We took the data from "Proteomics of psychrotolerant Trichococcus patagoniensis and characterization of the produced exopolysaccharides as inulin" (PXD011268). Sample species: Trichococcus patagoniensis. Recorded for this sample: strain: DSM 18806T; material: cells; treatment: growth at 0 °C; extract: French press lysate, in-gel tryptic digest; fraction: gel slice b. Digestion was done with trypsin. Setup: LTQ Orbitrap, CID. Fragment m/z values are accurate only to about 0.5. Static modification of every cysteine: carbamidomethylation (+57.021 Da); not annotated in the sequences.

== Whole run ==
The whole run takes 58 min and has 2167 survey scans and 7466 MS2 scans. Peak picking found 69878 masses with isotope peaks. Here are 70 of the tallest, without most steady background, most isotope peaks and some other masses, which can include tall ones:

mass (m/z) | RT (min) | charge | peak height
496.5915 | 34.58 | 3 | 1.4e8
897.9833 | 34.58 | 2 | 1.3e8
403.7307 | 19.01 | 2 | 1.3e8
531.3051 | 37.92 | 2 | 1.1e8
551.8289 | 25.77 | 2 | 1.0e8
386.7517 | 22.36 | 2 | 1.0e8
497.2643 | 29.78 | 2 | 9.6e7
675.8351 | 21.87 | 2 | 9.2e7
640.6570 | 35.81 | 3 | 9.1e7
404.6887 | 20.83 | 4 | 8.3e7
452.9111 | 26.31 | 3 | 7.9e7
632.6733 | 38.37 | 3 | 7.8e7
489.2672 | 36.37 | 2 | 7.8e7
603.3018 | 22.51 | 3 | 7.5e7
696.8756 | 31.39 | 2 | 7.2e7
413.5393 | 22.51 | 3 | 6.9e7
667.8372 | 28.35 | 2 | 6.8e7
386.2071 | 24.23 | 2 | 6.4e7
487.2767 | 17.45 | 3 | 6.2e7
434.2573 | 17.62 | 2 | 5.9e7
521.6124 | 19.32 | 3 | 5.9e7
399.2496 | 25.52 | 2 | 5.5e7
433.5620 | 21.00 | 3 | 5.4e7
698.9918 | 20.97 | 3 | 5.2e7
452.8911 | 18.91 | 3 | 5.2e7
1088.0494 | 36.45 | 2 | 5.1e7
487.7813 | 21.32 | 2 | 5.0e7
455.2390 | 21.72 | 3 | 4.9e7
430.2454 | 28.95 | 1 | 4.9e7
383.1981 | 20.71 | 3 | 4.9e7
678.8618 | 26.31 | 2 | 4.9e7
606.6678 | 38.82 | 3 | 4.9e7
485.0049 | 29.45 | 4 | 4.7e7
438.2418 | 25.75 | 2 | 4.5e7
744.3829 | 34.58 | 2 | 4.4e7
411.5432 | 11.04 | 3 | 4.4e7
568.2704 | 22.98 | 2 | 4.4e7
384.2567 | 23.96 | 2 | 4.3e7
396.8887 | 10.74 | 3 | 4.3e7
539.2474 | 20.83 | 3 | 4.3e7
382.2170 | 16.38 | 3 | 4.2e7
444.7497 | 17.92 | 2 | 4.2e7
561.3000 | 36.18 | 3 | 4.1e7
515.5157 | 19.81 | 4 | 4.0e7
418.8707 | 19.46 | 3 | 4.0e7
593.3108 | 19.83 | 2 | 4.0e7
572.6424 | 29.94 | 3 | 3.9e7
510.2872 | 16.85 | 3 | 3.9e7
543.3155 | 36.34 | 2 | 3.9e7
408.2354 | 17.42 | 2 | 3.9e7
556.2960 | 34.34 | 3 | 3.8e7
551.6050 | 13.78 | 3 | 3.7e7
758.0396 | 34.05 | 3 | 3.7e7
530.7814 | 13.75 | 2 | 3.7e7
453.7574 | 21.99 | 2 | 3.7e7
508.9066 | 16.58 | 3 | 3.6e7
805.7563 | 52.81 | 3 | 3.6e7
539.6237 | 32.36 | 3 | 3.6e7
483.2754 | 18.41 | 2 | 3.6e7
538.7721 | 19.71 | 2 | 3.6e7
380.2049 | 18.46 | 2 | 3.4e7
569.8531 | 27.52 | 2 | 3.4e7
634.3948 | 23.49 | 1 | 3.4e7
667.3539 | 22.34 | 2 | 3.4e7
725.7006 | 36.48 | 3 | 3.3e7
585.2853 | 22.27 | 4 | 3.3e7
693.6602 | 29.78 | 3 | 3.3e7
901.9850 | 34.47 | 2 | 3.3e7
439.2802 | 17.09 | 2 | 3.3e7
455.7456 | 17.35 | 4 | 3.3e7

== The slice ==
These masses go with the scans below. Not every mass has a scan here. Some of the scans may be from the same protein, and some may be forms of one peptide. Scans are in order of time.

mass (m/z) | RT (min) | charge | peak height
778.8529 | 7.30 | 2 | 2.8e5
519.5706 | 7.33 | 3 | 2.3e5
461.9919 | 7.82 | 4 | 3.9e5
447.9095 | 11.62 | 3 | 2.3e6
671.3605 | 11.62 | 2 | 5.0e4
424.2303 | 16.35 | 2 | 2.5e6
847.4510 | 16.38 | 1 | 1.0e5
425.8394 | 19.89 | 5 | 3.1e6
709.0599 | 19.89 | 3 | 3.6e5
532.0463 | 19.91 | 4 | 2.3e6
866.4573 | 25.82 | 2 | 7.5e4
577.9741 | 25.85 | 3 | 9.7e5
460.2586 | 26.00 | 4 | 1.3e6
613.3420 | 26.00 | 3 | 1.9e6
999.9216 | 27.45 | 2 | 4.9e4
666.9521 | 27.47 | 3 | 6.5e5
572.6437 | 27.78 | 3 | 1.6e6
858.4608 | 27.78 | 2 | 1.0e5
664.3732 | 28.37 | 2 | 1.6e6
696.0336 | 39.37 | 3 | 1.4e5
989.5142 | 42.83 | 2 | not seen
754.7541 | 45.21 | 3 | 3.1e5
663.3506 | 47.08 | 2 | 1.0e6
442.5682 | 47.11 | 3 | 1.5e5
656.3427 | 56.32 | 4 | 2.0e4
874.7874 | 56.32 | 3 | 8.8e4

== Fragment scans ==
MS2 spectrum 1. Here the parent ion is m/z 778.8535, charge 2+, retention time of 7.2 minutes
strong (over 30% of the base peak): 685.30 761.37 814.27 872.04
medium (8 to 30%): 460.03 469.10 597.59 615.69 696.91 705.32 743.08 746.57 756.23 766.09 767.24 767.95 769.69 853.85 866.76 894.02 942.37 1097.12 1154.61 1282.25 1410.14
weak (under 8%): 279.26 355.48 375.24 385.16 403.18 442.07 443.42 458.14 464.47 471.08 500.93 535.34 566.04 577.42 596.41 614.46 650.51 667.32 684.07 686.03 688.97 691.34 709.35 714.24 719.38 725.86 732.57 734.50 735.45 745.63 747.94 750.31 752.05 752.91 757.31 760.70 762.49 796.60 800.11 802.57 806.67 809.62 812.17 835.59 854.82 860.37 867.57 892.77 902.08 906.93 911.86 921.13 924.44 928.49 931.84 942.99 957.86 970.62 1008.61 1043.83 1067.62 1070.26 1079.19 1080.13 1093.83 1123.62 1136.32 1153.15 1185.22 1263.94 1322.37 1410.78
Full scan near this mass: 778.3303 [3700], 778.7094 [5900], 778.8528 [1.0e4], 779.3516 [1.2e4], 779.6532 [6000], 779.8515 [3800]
Ranking: {"(ac)-SQNDQQEPQGQQK": "99%"}
Protein: Endolytic murein transglycosylase (mltG, A0A2T5IR95)
Peak labels: 403.18: y(3) | 460.03: y(4) | 469.10: b(4)-H2O | 685.30: y(6) | 705.32: y(12)-H2O^2 | 743.08: b(6) | 769.69: prec-H2O^2 | 814.27: y(7) | 872.04: b(7) | 942.37: y(8) | 1070.26: y(9) | 1079.19: b(9)-H2O | 1097.12: b(9) | 1136.32: b(10)-H2O | 1185.22: y(10) | 1282.25: b(11) | 1410.14: b(12)

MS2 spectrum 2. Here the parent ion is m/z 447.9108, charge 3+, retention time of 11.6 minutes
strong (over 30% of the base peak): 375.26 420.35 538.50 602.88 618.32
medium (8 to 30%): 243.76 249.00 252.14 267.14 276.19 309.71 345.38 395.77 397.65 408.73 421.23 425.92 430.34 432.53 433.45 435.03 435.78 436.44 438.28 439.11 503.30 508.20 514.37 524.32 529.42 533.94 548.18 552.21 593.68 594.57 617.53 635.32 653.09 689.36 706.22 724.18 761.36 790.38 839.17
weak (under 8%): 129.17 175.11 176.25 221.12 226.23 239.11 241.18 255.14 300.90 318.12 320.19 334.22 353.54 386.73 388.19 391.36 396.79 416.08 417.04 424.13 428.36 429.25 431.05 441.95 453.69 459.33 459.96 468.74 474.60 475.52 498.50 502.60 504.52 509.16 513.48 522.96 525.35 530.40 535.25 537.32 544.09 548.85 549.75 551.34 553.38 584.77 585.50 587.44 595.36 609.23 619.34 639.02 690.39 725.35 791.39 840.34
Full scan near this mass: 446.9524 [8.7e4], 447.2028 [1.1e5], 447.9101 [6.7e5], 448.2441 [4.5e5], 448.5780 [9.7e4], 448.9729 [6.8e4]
Ranking: {"HEATLTADKVTR": "99%"}
Protein: Phosphomannomutase (C8U37_10129, A0A2T5IQT0)
Peak labels: 175.11: y(1) | 239.11: a(2) | 252.14: y(4)^2 | 267.14: b(2) | 276.19: y(2) | 309.71: y(5)^2 | 345.38: y(6)^2 | 375.26: y(3) | 395.77: y(7)^2 | 420.35: b(8)^2 | 439.11: b(4) | 503.30: y(4) | 533.94: b(10)^2 | 538.50: y(10)^2 | 552.21: b(5) | 553.38: b(5) M+1 | 602.88: y(11)^2 | 618.32: y(5) | 619.34: y(5) M+1 | 635.32: b(6)-H2O | 689.36: y(6) | 690.39: y(6) M+1 | 790.38: y(7) | 791.39: y(7) M+1

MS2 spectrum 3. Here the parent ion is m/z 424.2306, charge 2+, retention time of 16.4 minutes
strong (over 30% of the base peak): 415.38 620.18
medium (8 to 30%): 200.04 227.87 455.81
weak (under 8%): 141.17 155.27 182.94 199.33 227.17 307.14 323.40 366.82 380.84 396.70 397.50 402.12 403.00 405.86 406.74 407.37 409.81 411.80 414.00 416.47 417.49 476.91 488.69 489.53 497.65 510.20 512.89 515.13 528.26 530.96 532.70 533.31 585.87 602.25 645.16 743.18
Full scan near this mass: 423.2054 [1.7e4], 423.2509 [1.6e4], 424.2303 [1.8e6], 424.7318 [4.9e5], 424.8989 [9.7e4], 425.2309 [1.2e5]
Ranking: {"NISLSGEK": "95%"}
Protein: Phosphomannomutase (C8U37_10129, A0A2T5IQT0)
Peak labels: 200.04: a(2) | 227.87: b(2) | 402.12: y(4)-H2O | 403.00: y(4)-NH3 | 415.38: prec-H2O^2 | 533.31: y(5) | 602.25: y(6)-H2O | 620.18: y(6)

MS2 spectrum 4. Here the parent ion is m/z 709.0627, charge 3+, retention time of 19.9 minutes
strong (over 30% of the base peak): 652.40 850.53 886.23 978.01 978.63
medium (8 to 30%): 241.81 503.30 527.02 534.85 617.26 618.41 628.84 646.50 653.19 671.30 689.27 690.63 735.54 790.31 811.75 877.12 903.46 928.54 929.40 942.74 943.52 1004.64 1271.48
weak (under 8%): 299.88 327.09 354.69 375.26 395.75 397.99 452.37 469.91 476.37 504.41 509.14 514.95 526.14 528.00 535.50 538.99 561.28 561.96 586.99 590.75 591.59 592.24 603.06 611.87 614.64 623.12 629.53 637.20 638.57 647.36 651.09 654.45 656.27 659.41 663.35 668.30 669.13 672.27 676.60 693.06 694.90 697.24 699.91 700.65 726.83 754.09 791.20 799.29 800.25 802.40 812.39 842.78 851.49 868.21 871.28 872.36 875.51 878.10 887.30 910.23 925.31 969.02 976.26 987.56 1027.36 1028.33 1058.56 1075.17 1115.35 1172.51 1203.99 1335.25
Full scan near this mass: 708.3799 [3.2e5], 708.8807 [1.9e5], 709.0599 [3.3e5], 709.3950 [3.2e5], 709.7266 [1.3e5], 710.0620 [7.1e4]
Against scan 2, the neutral mass is about 783.46 Da heavier. The peaks in common include that scan's y(3), y(4), y(6) and y(7). Shifted by that mass, divided by the ion's charge: scan 2's b(8)^2 to 811.75 (b(16)^2 here).
Ranking: {"GIAIATEKHEATLTADKVTR": "99%"}
Protein: Phosphomannomutase (C8U37_10129, A0A2T5IQT0)
Peak labels: 375.26: y(3) | 503.30: y(4) | 504.41: y(4) M+1 | 527.02: b(6) | 528.00: b(6) M+1 | 628.84: y(17)^3 | 646.50: y(18)-H2O^3 | 652.40: y(18)^3 | 656.27: b(7) | 671.30: y(12)^2 or y(6)-H2O | 689.27: y(6) | 735.54: y(13)^2 | 790.31: y(7) | 791.20: y(7) M+1 | 811.75: b(16)^2 | 850.53: y(15)^2 | 877.12: y(16)-H2O^2 | 886.23: y(16)^2 | 903.46: y(8) | 942.74: y(17)^2 | 978.01: y(18)^2 | 1004.64: y(9)

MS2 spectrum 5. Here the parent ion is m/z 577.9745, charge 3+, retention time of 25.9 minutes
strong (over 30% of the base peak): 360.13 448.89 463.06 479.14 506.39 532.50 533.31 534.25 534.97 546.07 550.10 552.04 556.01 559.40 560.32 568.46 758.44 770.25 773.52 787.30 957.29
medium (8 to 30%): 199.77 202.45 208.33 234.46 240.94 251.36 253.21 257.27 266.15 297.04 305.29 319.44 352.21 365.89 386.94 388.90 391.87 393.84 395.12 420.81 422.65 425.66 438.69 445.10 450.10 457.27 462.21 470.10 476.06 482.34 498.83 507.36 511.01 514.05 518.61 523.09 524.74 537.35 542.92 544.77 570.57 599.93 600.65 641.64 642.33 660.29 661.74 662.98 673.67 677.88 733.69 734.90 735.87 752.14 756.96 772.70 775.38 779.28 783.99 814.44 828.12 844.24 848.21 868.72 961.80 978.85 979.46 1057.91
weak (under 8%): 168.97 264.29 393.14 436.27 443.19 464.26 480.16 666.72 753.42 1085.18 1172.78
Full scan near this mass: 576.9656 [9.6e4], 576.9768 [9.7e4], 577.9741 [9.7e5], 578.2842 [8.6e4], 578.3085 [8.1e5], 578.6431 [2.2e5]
Ranking: {"M(ox)EKAALLALQNGSDVR": "99%"}
Protein: Phosphomannomutase (C8U37_10129, A0A2T5IQT0)
Peak labels: 422.65: b(8)^2 | 476.06: b(4) or y(4) | 479.14: b(9)^2 | 533.31: y(5) | 600.65: b(11)^2 | 642.33: b(6)-H2O | 660.29: b(6) | 773.52: b(7) | 775.38: y(7) | 779.28: b(15)^2 | 957.29: b(9)

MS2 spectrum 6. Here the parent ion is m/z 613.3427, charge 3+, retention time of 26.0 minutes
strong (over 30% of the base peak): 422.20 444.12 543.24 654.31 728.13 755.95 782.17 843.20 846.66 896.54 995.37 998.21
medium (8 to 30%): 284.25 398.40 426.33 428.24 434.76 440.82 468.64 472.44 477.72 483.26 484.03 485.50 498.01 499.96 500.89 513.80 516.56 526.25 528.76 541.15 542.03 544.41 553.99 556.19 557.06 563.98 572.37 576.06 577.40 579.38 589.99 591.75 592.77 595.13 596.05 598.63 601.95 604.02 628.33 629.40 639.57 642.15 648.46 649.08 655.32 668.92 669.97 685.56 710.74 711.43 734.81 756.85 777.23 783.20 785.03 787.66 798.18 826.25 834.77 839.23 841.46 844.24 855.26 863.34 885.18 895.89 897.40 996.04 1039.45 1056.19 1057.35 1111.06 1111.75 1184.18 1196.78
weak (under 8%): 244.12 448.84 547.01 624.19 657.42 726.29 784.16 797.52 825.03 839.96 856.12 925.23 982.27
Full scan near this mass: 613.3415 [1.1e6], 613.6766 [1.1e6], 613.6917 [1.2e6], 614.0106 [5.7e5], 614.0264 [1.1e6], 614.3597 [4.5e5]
Ranking: {"SRALIIGAGGVSNVVCHK": "99%"}
Protein: Carboxynorspermidine dehydrogenase (C8U37_12522, A0A2T5IAU4)
Peak labels: 244.12: b(2) | 422.20: y(7)^2 | 444.12: y(3) | 448.84: b(10)^2 | 528.76: y(10)^2 | 541.15: b(5) | 543.24: y(4) | 544.41: y(4) M+1 | 598.63: b(13)^2 | 624.19: y(5)-H2O | 642.15: y(5) | 648.46: b(14)^2 | 649.08: y(13)^2 | 654.31: b(6) | 655.32: b(6) M+1 | 755.95: y(6) | 756.85: y(6) M+1 | 782.17: b(8) | 839.23: b(9) | 843.20: y(7) | 844.24: y(7) M+1 | 846.66: b(17)^2 | 896.54: b(10) | 897.40: b(10) M+1 | 925.23: y(8)-NH3 | 982.27: y(9)-NH3 | 995.37: b(11) | 1056.19: y(10)

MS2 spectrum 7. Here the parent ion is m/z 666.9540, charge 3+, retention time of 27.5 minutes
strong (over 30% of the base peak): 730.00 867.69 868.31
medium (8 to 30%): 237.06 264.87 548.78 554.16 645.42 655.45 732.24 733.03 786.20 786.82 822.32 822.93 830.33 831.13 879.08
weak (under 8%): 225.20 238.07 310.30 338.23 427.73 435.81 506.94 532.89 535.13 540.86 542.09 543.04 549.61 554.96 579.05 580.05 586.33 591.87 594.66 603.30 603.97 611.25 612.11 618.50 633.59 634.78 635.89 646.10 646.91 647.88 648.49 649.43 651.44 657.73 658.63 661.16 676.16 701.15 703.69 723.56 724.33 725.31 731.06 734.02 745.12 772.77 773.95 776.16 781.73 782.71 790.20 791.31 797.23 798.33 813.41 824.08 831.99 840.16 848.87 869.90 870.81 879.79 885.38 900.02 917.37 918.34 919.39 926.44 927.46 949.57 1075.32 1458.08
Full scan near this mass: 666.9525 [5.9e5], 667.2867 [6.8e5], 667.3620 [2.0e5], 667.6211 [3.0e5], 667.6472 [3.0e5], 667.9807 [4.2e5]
Ranking: {"TYYIYNVCDHEACYK": "99%"}
Protein: Carboxynorspermidine dehydrogenase (C8U37_12522, A0A2T5IAU4)
Peak labels: 237.06: a(2) | 264.87: b(2) | 579.05: y(13)^3 | 648.49: y(10)^2 | 661.16: prec-H2O^3 | 730.00: y(11)^2 or b(11)^2 | 786.20: y(12)^2 | 868.31: y(13)^2

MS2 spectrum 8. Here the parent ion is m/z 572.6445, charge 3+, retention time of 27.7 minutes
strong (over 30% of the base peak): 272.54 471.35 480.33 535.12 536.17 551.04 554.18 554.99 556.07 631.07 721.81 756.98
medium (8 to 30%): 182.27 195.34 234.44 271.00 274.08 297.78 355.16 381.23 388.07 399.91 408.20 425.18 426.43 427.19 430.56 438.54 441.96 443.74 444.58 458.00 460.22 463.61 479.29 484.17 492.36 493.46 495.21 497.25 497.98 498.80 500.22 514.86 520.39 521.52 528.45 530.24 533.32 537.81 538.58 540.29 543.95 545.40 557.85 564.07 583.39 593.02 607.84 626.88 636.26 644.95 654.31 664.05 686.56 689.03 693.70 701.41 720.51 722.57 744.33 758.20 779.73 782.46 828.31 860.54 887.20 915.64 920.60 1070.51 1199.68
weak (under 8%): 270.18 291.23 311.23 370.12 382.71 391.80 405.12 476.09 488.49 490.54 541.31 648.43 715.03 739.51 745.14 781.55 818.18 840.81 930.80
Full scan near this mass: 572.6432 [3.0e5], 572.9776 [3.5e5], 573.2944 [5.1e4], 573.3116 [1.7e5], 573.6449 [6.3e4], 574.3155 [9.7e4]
Ranking: {"MEKAALLALQNGSDVR": "99%"}
Protein: Phosphomannomutase (C8U37_10129, A0A2T5IQT0)
Peak labels: 274.08: y(2) | 444.58: y(8)^2 | 460.22: b(4) | 471.35: b(9)^2 | 476.09: y(4) | 480.33: y(9)^2 | 533.32: y(5) | 535.12: b(10)^2 | 721.81: b(14)^2 | 828.31: b(8)

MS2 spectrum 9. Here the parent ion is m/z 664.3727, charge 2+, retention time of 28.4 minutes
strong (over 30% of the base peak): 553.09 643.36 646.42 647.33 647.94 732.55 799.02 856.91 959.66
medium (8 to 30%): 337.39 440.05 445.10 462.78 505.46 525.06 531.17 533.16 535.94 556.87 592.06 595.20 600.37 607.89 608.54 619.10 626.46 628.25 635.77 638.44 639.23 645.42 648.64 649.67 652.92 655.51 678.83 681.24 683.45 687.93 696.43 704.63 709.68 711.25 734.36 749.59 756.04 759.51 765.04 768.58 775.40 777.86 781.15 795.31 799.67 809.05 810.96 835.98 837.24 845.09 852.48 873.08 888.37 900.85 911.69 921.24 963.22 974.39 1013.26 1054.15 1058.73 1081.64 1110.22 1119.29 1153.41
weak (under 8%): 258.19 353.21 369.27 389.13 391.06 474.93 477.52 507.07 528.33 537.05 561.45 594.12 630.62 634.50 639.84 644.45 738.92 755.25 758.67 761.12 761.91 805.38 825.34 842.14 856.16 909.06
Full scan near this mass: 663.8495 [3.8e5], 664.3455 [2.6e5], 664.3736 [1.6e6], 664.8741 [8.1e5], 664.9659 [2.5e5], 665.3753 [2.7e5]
Relative to scan 5, this peptide measures about 404.17 Da lighter. Recurring here: that scan's y(5) and y(7). Shifted by that mass: scan 5's b(7) to 369.27 (b(4) here), b(9) to 553.09 (b(6) here).
Ranking: {"AALLALQNGSDVR": "99%"}
Protein: Phosphomannomutase (C8U37_10129, A0A2T5IQT0)
Peak labels: 369.27: b(4) | 389.13: y(3) | 440.05: b(5) | 533.16: y(5) | 553.09: b(6) | 647.33: y(6) | 655.51: prec-H2O^2 | 681.24: b(7) | 775.40: y(7) | 795.31: b(8) | 852.48: b(9) | 888.37: y(8) | 959.66: y(9) | 1153.41: b(12)

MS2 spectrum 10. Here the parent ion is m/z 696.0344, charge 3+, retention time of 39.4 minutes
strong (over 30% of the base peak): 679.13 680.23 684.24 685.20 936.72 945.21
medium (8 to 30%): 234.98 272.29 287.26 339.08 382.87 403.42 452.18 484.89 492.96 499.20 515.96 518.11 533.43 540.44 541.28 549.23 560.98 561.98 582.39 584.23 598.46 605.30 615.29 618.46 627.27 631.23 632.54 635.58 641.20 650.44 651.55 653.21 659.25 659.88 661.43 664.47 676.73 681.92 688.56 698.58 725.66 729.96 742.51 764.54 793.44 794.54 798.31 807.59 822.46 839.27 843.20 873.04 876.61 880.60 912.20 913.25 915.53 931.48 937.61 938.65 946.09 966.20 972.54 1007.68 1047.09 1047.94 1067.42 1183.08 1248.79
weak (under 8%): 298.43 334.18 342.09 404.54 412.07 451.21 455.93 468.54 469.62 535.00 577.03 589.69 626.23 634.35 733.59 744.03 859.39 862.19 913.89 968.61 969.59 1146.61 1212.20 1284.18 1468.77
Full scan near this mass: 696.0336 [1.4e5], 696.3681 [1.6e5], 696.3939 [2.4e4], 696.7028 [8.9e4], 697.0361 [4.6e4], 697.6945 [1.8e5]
Ranking: unidentified

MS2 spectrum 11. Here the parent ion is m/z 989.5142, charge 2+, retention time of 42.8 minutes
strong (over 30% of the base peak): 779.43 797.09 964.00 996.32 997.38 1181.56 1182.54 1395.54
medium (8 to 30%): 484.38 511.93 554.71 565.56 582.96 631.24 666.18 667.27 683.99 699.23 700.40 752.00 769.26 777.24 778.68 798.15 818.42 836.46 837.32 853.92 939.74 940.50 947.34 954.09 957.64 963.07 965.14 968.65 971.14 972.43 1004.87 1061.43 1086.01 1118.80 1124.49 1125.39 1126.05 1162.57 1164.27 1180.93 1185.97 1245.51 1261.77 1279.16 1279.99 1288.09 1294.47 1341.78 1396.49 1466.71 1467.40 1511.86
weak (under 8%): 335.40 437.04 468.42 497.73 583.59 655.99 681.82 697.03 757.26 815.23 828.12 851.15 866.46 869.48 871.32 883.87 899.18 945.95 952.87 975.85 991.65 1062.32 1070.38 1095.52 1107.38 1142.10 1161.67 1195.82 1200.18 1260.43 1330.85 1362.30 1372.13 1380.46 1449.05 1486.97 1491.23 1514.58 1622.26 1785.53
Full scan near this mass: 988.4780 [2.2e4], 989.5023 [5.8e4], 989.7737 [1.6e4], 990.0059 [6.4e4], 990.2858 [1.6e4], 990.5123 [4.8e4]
Ranking: {"LGDLIATLGQPAETMEYR": "99%"}
Protein: Phosphomannomutase (C8U37_10129, A0A2T5IQT0)
Peak labels: 666.18: b(7)-H2O | 667.27: b(7)-H2O M+1 | 699.23: y(5) | 700.40: y(5) M+1 | 769.26: a(8) | 779.43: b(8)-H2O | 797.09: b(8) | 798.15: b(8) M+1 | 828.12: y(6) | 836.46: b(9)-H2O | 837.32: b(9)-H2O M+1 | 899.18: y(7) | 996.32: y(8) | 997.38: y(8) M+1 | 1061.43: b(11)-H2O | 1062.32: b(11)-H2O M+1 | 1107.38: y(9)-NH3 | 1124.49: y(9) | 1181.56: y(10) | 1182.54: y(10) M+1 | 1294.47: y(11) | 1380.46: b(14) | 1395.54: y(12) | 1396.49: y(12) M+1 | 1466.71: y(13) | 1511.86: b(15)

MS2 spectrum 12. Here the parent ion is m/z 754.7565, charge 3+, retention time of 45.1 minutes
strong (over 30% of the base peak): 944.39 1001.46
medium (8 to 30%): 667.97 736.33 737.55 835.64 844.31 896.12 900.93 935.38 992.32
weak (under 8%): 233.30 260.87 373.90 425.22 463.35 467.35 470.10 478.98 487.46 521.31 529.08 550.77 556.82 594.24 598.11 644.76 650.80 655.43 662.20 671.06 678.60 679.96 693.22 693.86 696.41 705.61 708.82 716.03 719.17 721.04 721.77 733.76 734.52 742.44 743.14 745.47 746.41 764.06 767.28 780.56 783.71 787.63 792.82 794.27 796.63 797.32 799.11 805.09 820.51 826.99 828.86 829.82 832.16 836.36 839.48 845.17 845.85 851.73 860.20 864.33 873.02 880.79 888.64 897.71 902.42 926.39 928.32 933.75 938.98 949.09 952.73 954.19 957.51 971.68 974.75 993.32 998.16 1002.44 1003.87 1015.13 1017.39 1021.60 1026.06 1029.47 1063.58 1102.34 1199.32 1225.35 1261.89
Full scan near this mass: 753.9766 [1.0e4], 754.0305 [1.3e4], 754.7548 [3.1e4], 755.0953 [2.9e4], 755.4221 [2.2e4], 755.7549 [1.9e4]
Ranking: {"FINSLQEAATATDLALKVTQK": "99%"}
Protein: Aconitate hydratase (C8U37_101223, A0A2T5IRD3)
Peak labels: 260.87: b(2) | 644.76: y(12)^2 | 667.97: y(19)^3 | 835.64: y(16)-H2O^2 or y(16)-NH3^2 | 844.31: y(16)^2 | 900.93: y(17)^2 | 944.39: y(18)^2 | 992.32: y(19)-H2O^2 | 1001.46: y(19)^2

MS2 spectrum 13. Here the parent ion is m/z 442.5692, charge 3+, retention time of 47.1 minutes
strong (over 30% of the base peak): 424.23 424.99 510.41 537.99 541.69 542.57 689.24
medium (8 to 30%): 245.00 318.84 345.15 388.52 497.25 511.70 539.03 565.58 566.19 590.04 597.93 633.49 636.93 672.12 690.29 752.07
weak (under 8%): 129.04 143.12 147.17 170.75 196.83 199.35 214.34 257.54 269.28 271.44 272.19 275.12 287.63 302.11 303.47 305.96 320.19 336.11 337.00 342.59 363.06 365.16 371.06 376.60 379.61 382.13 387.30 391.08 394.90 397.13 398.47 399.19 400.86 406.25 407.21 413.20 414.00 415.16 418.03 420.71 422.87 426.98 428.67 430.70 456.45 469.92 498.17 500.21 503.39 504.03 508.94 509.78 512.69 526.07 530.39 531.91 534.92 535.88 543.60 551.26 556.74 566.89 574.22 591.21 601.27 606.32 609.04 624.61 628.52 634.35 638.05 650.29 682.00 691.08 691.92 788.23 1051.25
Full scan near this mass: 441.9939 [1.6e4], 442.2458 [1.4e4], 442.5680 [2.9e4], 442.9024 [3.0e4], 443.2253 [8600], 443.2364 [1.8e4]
Ranking: {"IGYGFVDWLQK": "99%"}
Protein: Phosphomannomutase (C8U37_10129, A0A2T5IQT0)
Peak labels: 305.96: a(3) | 318.84: b(6)^2 | 345.15: y(5)^2 | 391.08: b(4) | 497.25: y(8)^2 | 537.99: b(5) | 539.03: b(5) M+1 | 574.22: y(4) | 590.04: b(10)^2 | 597.93: y(10)-H2O^2 or y(10)-NH3^2 | 636.93: b(6) | 638.05: b(6) M+1 | 672.12: y(5)-NH3 | 689.24: y(5) | 690.29: y(5) M+1 | 752.07: b(7) | 788.23: y(6) | 1051.25: b(9)

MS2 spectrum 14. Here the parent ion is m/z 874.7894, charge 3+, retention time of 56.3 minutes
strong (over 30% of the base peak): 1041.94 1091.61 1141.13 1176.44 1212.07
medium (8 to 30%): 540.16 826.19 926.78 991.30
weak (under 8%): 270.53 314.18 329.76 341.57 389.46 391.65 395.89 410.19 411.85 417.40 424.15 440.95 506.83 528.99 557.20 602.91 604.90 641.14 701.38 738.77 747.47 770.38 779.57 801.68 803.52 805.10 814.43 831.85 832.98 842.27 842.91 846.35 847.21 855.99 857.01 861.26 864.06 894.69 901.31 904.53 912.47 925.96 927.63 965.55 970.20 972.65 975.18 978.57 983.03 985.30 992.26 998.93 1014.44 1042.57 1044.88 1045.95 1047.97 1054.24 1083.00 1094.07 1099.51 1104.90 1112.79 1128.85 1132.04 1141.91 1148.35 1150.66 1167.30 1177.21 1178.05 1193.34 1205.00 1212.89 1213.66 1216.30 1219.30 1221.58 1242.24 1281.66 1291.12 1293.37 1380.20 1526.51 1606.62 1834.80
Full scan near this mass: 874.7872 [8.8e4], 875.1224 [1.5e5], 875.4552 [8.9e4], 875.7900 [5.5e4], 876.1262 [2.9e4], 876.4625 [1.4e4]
Ranking: {"AQAAVVTEMDLLSTYAADLQDKIR": "99%"}
Protein: Phosphomannomutase (C8U37_10129, A0A2T5IQT0)
Peak labels: 440.95: b(5) | 540.16: b(6) | 747.47: y(13)^2 | 770.38: b(8) | 832.98: b(16)^2 | 861.26: y(15)^2 | 925.96: b(18)^2 | 926.78: y(16)^2 | 991.30: y(17)^2 | 1041.94: y(18)^2 | 1091.61: y(19)^2 | 1132.04: y(20)-H2O^2 | 1141.13: y(20)^2 | 1176.44: y(21)^2 | 1212.07: y(22)^2 | 1293.37: y(11)

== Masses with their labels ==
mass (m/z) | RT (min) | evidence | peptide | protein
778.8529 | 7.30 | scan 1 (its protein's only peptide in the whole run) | (ac)-SQNDQQEPQGQQK | mltG (rests on one peptide)
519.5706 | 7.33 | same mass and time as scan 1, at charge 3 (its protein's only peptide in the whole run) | (ac)-SQNDQQEPQGQQK | mltG (rests on one peptide)
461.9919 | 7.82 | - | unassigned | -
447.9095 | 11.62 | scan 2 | HEATLTADKVTR | Phosphomannomutase (A0A2T5IQT0)
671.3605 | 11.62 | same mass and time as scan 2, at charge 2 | HEATLTADKVTR | Phosphomannomutase (A0A2T5IQT0)
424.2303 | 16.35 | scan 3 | NISLSGEK | Phosphomannomutase (A0A2T5IQT0)
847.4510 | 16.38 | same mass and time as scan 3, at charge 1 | NISLSGEK | Phosphomannomutase (A0A2T5IQT0)
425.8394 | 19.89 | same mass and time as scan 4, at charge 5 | GIAIATEKHEATLTADKVTR | Phosphomannomutase (A0A2T5IQT0)
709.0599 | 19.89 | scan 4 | GIAIATEKHEATLTADKVTR | Phosphomannomutase (A0A2T5IQT0)
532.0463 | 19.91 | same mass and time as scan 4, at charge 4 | GIAIATEKHEATLTADKVTR | Phosphomannomutase (A0A2T5IQT0)
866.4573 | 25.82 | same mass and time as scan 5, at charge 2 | M(ox)EKAALLALQNGSDVR | Phosphomannomutase (A0A2T5IQT0)
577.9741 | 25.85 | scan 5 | M(ox)EKAALLALQNGSDVR | Phosphomannomutase (A0A2T5IQT0)
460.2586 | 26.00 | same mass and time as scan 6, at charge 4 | SRALIIGAGGVSNVVCHK | Carboxynorspermidine dehydrogenase (A0A2T5IAU4)
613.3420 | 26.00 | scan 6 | SRALIIGAGGVSNVVCHK | Carboxynorspermidine dehydrogenase (A0A2T5IAU4)
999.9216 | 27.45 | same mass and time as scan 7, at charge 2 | TYYIYNVCDHEACYK | Carboxynorspermidine dehydrogenase (A0A2T5IAU4)
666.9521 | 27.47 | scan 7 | TYYIYNVCDHEACYK | Carboxynorspermidine dehydrogenase (A0A2T5IAU4)
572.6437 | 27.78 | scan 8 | MEKAALLALQNGSDVR | Phosphomannomutase (A0A2T5IQT0)
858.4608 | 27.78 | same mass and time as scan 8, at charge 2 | MEKAALLALQNGSDVR | Phosphomannomutase (A0A2T5IQT0)
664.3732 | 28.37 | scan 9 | AALLALQNGSDVR | Phosphomannomutase (A0A2T5IQT0)
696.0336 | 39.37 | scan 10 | unassigned | -
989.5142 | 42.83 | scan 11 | LGDLIATLGQPAETMEYR | Phosphomannomutase (A0A2T5IQT0)
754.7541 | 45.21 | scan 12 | FINSLQEAATATDLALKVTQK | Aconitate hydratase (A0A2T5IRD3)
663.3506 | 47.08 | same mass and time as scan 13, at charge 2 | IGYGFVDWLQK | Phosphomannomutase (A0A2T5IQT0)
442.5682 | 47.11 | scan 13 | IGYGFVDWLQK | Phosphomannomutase (A0A2T5IQT0)
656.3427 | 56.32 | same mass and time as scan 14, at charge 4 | AQAAVVTEMDLLSTYAADLQDKIR | Phosphomannomutase (A0A2T5IQT0)
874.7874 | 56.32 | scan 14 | AQAAVVTEMDLLSTYAADLQDKIR | Phosphomannomutase (A0A2T5IQT0)

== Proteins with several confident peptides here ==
- Scans 2, 3, 4, 5, 8, 9, 11, 13 and 14: 8 peptides of Phosphomannomutase (C8U37_10129, A0A2T5IQT0). These scans cover residues 2-48, 51-58, 162-185 and 396-413 of its 511 residues.
- Scans 6 and 7: 2 peptides of Carboxynorspermidine dehydrogenase (C8U37_12522, A0A2T5IAU4). These scans cover residues 2-19 and 325-339 of its 403 residues.